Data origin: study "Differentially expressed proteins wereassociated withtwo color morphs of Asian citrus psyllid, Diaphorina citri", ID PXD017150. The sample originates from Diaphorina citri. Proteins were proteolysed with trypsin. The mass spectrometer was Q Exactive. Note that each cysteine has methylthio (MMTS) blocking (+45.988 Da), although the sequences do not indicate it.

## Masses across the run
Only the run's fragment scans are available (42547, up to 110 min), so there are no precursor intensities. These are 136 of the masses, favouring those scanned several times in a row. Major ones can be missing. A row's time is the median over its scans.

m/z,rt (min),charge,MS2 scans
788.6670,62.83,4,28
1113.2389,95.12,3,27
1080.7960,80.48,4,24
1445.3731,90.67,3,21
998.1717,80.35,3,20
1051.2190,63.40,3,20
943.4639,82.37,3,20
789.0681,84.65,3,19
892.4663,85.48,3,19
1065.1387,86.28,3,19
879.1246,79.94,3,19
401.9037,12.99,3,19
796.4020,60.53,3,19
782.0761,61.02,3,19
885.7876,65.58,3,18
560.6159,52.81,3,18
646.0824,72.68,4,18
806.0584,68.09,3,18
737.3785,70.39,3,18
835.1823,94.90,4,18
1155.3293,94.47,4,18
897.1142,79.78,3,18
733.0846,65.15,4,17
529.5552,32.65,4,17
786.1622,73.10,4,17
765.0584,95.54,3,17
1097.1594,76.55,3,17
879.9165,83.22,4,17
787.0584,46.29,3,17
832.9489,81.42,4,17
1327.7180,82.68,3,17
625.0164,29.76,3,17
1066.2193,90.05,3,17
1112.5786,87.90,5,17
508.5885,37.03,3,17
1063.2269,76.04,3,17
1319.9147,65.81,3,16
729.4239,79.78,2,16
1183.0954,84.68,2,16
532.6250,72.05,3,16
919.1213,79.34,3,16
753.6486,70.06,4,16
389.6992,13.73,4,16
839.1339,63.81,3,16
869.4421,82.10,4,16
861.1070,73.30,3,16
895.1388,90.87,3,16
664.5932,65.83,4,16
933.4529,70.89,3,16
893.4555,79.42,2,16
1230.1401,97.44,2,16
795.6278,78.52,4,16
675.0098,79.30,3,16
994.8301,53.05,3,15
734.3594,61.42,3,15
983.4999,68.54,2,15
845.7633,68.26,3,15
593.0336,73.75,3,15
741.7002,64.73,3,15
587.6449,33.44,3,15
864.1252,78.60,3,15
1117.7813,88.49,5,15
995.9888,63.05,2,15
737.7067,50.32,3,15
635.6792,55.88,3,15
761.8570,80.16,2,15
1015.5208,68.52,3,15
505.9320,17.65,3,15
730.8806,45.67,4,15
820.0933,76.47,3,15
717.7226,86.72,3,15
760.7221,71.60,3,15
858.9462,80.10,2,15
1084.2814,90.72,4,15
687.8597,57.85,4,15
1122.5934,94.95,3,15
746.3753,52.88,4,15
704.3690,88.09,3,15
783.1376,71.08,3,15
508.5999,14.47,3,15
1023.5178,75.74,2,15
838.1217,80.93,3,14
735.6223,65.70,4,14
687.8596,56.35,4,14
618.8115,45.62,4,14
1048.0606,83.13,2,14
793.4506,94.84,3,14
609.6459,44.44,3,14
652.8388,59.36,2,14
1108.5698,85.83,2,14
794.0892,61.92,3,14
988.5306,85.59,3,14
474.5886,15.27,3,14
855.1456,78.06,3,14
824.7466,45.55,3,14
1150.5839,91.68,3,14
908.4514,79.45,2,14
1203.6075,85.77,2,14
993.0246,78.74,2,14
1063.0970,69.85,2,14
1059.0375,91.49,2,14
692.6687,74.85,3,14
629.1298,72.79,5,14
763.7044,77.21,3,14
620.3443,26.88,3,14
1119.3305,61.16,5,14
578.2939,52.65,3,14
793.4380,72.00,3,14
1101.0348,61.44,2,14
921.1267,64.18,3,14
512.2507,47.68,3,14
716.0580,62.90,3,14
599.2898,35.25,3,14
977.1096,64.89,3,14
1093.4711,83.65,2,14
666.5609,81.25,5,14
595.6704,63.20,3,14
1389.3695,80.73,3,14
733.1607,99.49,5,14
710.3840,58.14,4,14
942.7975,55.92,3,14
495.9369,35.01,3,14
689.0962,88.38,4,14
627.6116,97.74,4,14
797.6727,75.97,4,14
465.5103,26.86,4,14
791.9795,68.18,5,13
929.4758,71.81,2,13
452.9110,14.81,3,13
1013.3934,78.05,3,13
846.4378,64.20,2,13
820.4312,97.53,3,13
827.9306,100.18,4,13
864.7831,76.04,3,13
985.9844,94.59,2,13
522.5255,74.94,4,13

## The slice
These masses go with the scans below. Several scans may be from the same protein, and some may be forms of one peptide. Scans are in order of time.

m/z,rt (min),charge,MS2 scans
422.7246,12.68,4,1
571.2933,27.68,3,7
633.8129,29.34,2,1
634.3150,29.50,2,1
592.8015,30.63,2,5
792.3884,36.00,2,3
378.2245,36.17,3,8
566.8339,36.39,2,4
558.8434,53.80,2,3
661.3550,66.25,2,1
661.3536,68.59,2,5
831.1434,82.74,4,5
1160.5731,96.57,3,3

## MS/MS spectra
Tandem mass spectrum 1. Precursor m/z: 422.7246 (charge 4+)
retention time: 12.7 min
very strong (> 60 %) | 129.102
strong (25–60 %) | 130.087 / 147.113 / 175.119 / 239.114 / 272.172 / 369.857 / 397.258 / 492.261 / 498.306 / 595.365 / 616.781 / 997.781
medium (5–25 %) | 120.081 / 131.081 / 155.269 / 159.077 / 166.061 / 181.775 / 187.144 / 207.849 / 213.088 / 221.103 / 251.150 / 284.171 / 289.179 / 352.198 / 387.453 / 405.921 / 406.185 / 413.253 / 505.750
Matched peaks: y1 = 147.113; y2 = 284.171; y3 = 397.258; y4 = 498.306; y5 = 595.365; b2 = 239.114; b3 = 352.198; y1-H2O = 129.102; y1-NH3 = 130.087; y5-H2O²⁺ = 289.179; b2-H2O = 221.103; b5-H2O = 492.261
Proposed peptides:
1) HTITGPKDENPTLHK [near certain]
Source protein: Chitinase-like protein Idgf2 (LOC108252441, A0A3Q0ITW7)

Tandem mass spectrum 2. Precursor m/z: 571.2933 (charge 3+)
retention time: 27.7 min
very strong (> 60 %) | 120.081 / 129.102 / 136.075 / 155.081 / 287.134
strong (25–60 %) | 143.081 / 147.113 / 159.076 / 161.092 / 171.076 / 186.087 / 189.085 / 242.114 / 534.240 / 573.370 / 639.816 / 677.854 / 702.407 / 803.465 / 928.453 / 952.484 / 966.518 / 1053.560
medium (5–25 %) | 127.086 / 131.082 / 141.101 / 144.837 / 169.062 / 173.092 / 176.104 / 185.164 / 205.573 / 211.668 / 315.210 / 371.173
Matched peaks: y1 = 147.113; y5 = 573.370; y6 = 702.407; y7 = 803.465; y8 = 966.518; y9 = 1053.560; y12²⁺ = 677.854; b2 = 159.076; b3 = 287.134; y1-H2O = 129.102; a2 = 131.082; PG-CO internal = 127.086; PG internal = 155.081; GQ internal = 186.087; Imm-F = 120.081; Imm-Y = 136.075
Proposed peptides:
1) TGQAPGFSYTEANIKK [near certain]
Source protein: Cytochrome c (LOC103507048, A0A1S3CX88)

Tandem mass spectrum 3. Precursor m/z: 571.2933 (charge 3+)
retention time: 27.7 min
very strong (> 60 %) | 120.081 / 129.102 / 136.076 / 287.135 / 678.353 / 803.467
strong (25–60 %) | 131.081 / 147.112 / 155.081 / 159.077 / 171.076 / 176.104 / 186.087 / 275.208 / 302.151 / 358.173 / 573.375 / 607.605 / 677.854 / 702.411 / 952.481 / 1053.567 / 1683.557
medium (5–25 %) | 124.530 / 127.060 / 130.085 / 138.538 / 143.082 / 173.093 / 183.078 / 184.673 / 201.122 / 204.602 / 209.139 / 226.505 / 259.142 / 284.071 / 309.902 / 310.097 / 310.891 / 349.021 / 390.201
The same precursor as scan 2 and at about the same time. The peaks in common include that scan's b2, b3, y1, y5, y6, y7, y9 and y12²⁺.
Matched peaks: y1 = 147.112; y2 = 275.208; y5 = 573.375; y6 = 702.411; y7 = 803.467; y9 = 1053.567; y12²⁺ = 677.854; b2 = 159.077; b3 = 287.135; b4 = 358.173; y1-H2O = 129.102; y1-NH3 = 130.085; a2 = 131.081; a3 = 259.142; PG internal = 155.081; GQ internal = 186.087; PGF internal = 302.151; Imm-F = 120.081; Imm-Y = 136.076; y12²⁺ 13C = 678.353
Proposed peptides:
1) TGQAPGFSYTEANIKK [near certain]
Source protein: Cytochrome c (LOC103507048, A0A1S3CX88)

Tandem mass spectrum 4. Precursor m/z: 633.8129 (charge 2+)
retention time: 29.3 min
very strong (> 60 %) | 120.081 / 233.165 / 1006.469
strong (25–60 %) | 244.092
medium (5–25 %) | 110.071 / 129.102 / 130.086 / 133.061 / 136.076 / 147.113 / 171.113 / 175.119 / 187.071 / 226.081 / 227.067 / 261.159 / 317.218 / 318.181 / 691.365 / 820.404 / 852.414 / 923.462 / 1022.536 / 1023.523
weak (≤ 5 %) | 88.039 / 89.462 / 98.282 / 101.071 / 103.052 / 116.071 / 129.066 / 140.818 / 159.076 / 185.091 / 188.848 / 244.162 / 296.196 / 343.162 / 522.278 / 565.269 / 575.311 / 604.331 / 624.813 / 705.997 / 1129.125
Matched peaks: y1 = 147.113; y3 = 317.218; y6 = 604.331; y7 = 691.365; y8 = 820.404; y10 = 1006.469; b2 = 261.159; b3 = 318.181; y1-H2O = 129.102; y1-NH3 = 130.086; a2 = 233.165; precursor-H2O²⁺ = 624.813; GE-CO internal = 159.076; IG internal = 171.113; GE internal = 187.071; ADG internal = 244.092; Imm-D = 88.039; Imm-F = 120.081
Proposed peptides:
1) FIGEESTADGIK [near certain]
Source protein: Inositol-1-monophosphatase (LOC103508140, A0A1S3CZ97)

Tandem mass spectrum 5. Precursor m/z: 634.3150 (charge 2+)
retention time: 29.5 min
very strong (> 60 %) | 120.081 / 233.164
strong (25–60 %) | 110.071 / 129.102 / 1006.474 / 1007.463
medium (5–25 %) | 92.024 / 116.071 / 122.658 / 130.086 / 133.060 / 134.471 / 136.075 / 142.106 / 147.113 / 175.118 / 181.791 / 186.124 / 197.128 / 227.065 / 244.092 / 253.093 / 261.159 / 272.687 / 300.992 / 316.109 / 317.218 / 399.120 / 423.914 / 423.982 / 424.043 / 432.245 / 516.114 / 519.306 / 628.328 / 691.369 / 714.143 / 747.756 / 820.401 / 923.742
Matched peaks: y1 = 147.113; y3 = 317.218; y4 = 432.245; y7 = 691.369; y8 = 820.401; y10 = 1006.474; b2 = 261.159; y1-H2O = 129.102; y1-NH3 = 130.086; a2 = 233.164; ADG internal = 244.092; Imm-F = 120.081
Proposed peptides:
1) FIGEESTADGIK selected as M+1 [near certain]
Source protein: Inositol-1-monophosphatase (LOC103508140, A0A1S3CZ97)

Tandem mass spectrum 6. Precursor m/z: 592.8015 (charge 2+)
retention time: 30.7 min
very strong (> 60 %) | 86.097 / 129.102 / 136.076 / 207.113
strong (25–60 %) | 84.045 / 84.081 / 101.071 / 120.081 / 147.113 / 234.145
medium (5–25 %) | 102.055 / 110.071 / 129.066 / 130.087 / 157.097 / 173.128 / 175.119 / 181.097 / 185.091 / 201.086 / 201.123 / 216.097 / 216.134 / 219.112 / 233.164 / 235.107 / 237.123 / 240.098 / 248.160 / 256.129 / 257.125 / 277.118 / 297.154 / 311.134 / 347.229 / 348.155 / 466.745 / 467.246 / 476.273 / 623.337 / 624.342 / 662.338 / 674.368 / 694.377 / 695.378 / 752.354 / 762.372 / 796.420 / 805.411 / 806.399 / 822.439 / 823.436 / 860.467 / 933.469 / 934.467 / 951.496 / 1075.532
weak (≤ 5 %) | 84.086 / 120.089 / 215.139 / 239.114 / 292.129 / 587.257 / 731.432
Matched peaks: y1 = 147.113; y2 = 234.145; y3 = 347.229; y4 = 476.273; y5 = 623.337; y6 = 694.377; y7 = 822.439; b2 = 235.107; y1-H2O = 129.102; y1-NH3 = 130.087; y2-H2O = 216.134; y7-NH3 = 805.411; y8-NH3 = 933.469; y8-H2O²⁺ = 466.745; a2 = 207.113; IS-CO internal = 173.128; IS internal = 201.123; AF internal = 219.112; QQ internal = 257.125; FE internal = 277.118; YQ internal = 292.129; AFE internal = 348.155; Imm-E-H2O = 84.045; Imm-K-NH3 = 84.081; Imm-L/I = 86.097; Imm-Q = 101.071; Imm-E = 102.055; Imm-F = 120.081; Imm-Y = 136.076
Proposed peptides:
1) AYQQAFEISK [near certain]
Source protein: 14-3-3 protein zeta-like (LOC103516512, A0A3Q0J895)

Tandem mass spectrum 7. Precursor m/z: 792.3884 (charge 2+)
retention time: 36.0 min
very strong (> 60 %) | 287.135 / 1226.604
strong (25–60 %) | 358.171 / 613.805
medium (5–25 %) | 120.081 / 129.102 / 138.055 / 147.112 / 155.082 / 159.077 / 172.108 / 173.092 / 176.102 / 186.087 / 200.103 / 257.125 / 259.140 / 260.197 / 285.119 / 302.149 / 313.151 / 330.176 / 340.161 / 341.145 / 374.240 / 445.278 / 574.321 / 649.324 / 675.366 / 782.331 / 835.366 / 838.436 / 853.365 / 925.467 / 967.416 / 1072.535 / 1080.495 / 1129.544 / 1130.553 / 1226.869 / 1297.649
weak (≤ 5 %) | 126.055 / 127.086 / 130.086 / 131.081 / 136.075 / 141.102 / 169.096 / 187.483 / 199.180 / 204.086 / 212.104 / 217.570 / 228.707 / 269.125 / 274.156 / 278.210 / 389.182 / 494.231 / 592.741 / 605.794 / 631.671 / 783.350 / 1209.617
Against scan 2, the neutral mass is about 128.10 Da lighter. Shared peaks include that scan's b2, b3 and y1. Shifted by that mass: that scan's y5 to 445.278 (y4 here), y6 to 574.321 (y5 here), y7 to 675.366 (y6 here), y8 to 838.436 (y7 here), y9 to 925.467 (y8 here).
Matched peaks: y1 = 147.112; y2 = 260.197; y3 = 374.240; y4 = 445.278; y5 = 574.321; y6 = 675.366; y7 = 838.436; y8 = 925.467; y9 = 1072.535; y10 = 1129.544; y11 = 1226.604; y11²⁺ = 613.805; y12 = 1297.649; y12²⁺ = 649.324; b2 = 159.077; b3 = 287.135; b4 = 358.171; y1-H2O = 129.102; y1-NH3 = 130.086; b3-H2O = 269.125; b4-H2O = 340.161; b4-NH3 = 341.145; b6-H2O = 494.231; a2 = 131.081; a3 = 259.140; a4 = 330.176; PG-CO internal = 127.086; AP-CO internal = 141.102; PG internal = 155.082; AP internal = 169.096; QA-CO internal = 172.108; GQ internal = 186.087; QA internal = 200.103; GQA internal = 257.125; PGF internal = 302.149; PGFS internal = 389.182; Imm-F = 120.081; Imm-Y = 136.075; y10 13C = 1130.553
Proposed peptides:
1) TGQAPGFSYTEANIK [near certain]
Source protein: Cytochrome c (LOC103507048, A0A1S3CX88)

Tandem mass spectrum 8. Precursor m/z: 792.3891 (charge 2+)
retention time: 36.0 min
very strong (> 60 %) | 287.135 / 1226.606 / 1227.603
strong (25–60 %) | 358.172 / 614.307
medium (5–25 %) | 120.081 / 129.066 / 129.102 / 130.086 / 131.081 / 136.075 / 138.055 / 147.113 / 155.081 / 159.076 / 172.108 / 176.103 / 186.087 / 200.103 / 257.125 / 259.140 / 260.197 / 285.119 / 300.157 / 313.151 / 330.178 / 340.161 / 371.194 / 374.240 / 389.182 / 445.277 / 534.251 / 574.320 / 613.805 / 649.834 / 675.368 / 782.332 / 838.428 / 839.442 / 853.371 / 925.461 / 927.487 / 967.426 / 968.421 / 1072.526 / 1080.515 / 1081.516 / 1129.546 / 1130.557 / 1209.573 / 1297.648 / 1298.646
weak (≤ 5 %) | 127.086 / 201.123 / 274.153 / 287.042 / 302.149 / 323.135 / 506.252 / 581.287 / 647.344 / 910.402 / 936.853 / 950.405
Same precursor as scan 7 and at about the same time. Shared peaks include scan 7's y6, y7, y8, y9, y10, y11, y11²⁺ and y12.
Matched peaks: y1 = 147.113; y2 = 260.197; y3 = 374.240; y4 = 445.277; y5 = 574.320; y6 = 675.368; y7 = 838.428; y8 = 925.461; y9 = 1072.526; y10 = 1129.546; y11 = 1226.606; y11²⁺ = 613.805; y12 = 1297.648; b2 = 159.076; b3 = 287.135; b4 = 358.172; y1-H2O = 129.102; y1-NH3 = 130.086; y11-NH3 = 1209.573; b4-H2O = 340.161; a2 = 131.081; a3 = 259.140; a4 = 330.178; PG-CO internal = 127.086; PG internal = 155.081; QA-CO internal = 172.108; GQ internal = 186.087; QA internal = 200.103; GQA internal = 257.125; PGF internal = 302.149; PGFS internal = 389.182; Imm-F = 120.081; Imm-Y = 136.075; y11 13C = 1227.603
Proposed peptides:
1) TGQAPGFSYTEANIK [near certain]
Source protein: Cytochrome c (LOC103507048, A0A1S3CX88)

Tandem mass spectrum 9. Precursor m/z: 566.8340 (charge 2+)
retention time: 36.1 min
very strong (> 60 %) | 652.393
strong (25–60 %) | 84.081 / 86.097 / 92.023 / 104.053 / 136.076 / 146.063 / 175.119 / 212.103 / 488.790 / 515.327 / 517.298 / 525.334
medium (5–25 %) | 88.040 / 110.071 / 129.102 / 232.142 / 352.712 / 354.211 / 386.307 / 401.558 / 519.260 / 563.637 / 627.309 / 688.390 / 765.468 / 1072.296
Matched peaks: y1 = 175.119; y2 = 232.142; y5 = 515.327; y6 = 652.393; y7 = 765.468; y9²⁺ = 488.790; y10²⁺ = 517.298; a2 = 129.102; PN internal = 212.103; Imm-L/I = 86.097; Imm-H = 110.071
Proposed peptides:
1) VGPNLHGLIGR [near certain]
Source protein: Cytochrome c (LOC103507048, A0A1S3CX88)

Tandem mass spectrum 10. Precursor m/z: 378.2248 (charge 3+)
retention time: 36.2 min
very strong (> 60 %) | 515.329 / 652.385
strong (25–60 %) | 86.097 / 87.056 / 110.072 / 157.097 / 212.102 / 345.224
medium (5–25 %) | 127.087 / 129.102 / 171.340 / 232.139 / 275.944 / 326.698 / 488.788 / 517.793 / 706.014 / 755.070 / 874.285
Same neutral mass as scan 9, at another charge and at about the same time. Shared peaks include scan 9's y2, y5, y6 and y9²⁺.
Matched peaks: y2 = 232.139; y3 = 345.224; y5 = 515.329; y6 = 652.385; y6²⁺ = 326.698; y9²⁺ = 488.788; b2 = 157.097; a2 = 129.102; PN internal = 212.102; Imm-L/I = 86.097; Imm-N = 87.056; Imm-H = 110.072
Proposed peptides:
1) VGPNLHGLIGR [near certain]
Source protein: Cytochrome c (LOC103507048, A0A1S3CX88)

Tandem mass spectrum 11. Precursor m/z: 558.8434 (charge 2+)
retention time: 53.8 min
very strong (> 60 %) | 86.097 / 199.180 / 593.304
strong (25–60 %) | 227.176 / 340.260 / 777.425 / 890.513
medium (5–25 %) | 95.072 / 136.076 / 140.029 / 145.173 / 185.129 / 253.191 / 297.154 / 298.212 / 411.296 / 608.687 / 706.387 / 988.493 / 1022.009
Matched peaks: y5 = 593.304; y5²⁺ = 297.154; y6 = 706.387; y7 = 777.425; y8 = 890.513; b2 = 227.176; b3 = 340.260; b4 = 411.296; a2 = 199.180; LA internal = 185.129; ILA internal = 298.212; Imm-L/I = 86.097; Imm-Y = 136.076
Proposed peptides:
1) LILAIPTYGR [very likely]
Source protein: Chitinase-like protein Idgf2 (LOC108252441, A0A3Q0ITW7)

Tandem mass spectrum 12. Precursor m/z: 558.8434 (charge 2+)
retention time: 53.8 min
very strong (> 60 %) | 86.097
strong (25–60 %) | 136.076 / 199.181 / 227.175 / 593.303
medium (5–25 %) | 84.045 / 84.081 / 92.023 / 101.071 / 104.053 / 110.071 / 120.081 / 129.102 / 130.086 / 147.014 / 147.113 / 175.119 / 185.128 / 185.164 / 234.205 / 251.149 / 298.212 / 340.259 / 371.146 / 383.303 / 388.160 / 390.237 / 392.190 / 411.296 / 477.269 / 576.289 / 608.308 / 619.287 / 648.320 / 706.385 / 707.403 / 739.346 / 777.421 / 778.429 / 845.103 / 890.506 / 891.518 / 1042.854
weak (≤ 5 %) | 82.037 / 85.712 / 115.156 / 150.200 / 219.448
The same precursor as scan 11 and at about the same time. The peaks in common include that scan's b2, b3, b4, y5, y6, y7 and y8.
Matched peaks: y1 = 175.119; y5 = 593.303; y6 = 706.385; y7 = 777.421; y8 = 890.506; b2 = 227.175; b3 = 340.259; b4 = 411.296; a2 = 199.181; a4 = 383.303; LA internal = 185.128; ILA internal = 298.212; Imm-L/I = 86.097; Imm-Y = 136.076
Proposed peptides:
1) LILAIPTYGR [near certain]
Source protein: Chitinase-like protein Idgf2 (LOC108252441, A0A3Q0ITW7)

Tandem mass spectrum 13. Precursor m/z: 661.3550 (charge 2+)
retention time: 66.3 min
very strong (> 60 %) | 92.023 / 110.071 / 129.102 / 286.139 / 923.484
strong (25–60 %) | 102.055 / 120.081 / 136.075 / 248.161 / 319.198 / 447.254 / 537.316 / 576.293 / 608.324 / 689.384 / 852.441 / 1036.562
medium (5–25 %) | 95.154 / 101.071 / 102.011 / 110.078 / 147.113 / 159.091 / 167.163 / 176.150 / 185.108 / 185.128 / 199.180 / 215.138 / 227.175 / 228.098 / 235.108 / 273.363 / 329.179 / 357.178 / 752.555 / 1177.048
Matched peaks: nothing assigned
Proposed peptides: unknown

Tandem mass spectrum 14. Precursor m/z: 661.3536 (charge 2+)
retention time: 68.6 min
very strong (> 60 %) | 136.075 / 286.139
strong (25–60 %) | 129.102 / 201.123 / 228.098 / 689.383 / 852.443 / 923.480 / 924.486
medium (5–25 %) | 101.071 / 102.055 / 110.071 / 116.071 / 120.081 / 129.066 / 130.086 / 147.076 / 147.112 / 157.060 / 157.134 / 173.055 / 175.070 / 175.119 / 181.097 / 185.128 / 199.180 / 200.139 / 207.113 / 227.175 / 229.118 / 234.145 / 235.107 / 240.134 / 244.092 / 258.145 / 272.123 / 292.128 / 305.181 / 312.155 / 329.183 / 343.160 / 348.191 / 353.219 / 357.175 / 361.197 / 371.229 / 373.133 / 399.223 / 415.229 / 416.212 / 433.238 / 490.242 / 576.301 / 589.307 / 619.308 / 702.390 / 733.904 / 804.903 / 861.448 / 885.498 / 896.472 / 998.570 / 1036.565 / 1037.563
Matched peaks: y1 = 147.112; y2 = 234.145; y3 = 305.181; y4 = 433.238; y5 = 576.301; y6 = 689.383; y7 = 852.443; y8 = 923.480; y9 = 1036.565; b2 = 173.055; b3 = 286.139; b4 = 399.223; y1-H2O = 129.102; y1-NH3 = 130.086; y4-H2O = 415.229; y4-NH3 = 416.212; a3 = 258.145; a4 = 371.229; E[+14.0157]QA internal = 343.160; IAY internal = 348.191; Imm-Q = 101.071; Imm-Y = 136.075; y8 13C = 924.486; y9 13C = 1037.563
Proposed peptides:
1) GDLIAYLE[+14.0157]QASK [very likely]
Source protein: Cytochrome c (LOC103507048, A0A1S3CX88)

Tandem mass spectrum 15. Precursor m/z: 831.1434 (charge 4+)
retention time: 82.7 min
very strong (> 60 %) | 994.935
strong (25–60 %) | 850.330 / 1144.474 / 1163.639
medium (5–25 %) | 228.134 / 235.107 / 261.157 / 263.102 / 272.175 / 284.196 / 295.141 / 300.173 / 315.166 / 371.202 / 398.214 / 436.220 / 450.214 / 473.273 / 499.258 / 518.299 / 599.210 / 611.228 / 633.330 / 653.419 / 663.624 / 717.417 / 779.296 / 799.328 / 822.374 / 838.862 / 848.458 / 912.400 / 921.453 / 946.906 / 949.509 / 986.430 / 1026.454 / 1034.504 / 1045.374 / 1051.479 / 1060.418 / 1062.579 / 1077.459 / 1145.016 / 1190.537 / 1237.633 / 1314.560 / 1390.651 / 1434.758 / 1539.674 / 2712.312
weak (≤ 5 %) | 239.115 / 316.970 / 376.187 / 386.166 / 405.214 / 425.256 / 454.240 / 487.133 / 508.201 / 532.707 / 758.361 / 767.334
Matched peaks: nothing assigned
Proposed peptides: none found

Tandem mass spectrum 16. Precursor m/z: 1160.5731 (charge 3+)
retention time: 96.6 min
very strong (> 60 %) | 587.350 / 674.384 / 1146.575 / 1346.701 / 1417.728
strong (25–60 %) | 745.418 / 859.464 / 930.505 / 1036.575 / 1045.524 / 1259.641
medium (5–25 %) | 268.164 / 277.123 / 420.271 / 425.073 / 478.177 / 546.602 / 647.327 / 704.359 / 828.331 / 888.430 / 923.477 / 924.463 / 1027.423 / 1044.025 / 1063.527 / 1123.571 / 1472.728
Matched peaks: y5 = 587.350; y6 = 674.384; y7 = 745.418; y8 = 859.464; y9 = 930.505; y10 = 1045.524; y11 = 1146.575; y12 = 1259.641; y13 = 1346.701; y14 = 1417.728; b3 = 268.164; b9 = 923.477; b10 = 1036.575; b14 = 1472.728; ICSQ internal = 478.177
Proposed peptides:
1) GPLVQEEGLLSYGEICSQLASLTDANASPTTLR [very likely]
Source protein: Chitinase-like protein Idgf2 (LOC108252441, A0A3Q0ITW7)

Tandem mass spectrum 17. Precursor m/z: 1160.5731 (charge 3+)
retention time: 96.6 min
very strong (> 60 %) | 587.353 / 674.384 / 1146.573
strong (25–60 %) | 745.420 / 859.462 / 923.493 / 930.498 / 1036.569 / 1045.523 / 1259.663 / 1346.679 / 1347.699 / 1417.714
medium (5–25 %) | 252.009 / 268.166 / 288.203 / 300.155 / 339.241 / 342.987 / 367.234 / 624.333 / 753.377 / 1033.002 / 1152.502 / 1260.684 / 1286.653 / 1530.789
Same precursor as scan 16 and at about the same time. Shared peaks include scan 16's y7, y8, y9, y10, y11, y12, y13 and y14.
Matched peaks: y2 = 288.203; y5 = 587.353; y6 = 674.384; y7 = 745.420; y8 = 859.462; y9 = 930.498; y10 = 1045.523; y11 = 1146.573; y12 = 1259.663; y13 = 1346.679; y14 = 1417.714; y15 = 1530.789; b3 = 268.166; b4 = 367.234; b6 = 624.333; b7 = 753.377; b9 = 923.493; b10 = 1036.569; b12 = 1286.653; a4 = 339.241; EGL internal = 300.155
Proposed peptides:
1) GPLVQEEGLLSYGEICSQLASLTDANASPTTLR [near certain]
Source protein: Chitinase-like protein Idgf2 (LOC108252441, A0A3Q0ITW7)

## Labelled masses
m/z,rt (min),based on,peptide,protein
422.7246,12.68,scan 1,HTITGPKDENPTLHK,Chitinase-like protein Idgf2 (A0A3Q0ITW7)
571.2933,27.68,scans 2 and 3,TGQAPGFSYTEANIKK,Cytochrome c (A0A1S3CX88)
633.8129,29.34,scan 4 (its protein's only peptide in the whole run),FIGEESTADGIK,Inositol-1-monophosphatase (A0A1S3CZ97) (rests on one peptide)
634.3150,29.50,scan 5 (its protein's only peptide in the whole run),FIGEESTADGIK selected as M+1,Inositol-1-monophosphatase (A0A1S3CZ97) (rests on one peptide)
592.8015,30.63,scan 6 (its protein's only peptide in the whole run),AYQQAFEISK,14-3-3 protein zeta-like (A0A3Q0J895) (rests on one peptide)
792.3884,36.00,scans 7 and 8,TGQAPGFSYTEANIK,Cytochrome c (A0A1S3CX88)
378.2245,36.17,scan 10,VGPNLHGLIGR,Cytochrome c (A0A1S3CX88)
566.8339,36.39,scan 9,VGPNLHGLIGR,Cytochrome c (A0A1S3CX88)
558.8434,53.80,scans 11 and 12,LILAIPTYGR,Chitinase-like protein Idgf2 (A0A3Q0ITW7)
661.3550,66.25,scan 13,not assigned,-
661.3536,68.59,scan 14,GDLIAYLE[+14.0157]QASK,Cytochrome c (A0A1S3CX88)
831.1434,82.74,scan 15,not assigned,-
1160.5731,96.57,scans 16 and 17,GPLVQEEGLLSYGEICSQLASLTDANASPTTLR,Chitinase-like protein Idgf2 (A0A3Q0ITW7)

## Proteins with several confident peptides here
- Scans 1, 11, 12, 16 and 17: 3 peptides of Chitinase-like protein Idgf2 (LOC108252441, A0A3Q0ITW7). These scans cover residues 561-570, 595-627 and 701-715 of its 760 residues.
- Scans 2, 3, 7, 8, 9, 10 and 14: 4 peptides of Cytochrome c (LOC103507048, A0A1S3CX88). These scans cover residues 33-43, 45-60 and 97-108 of its 108 residues.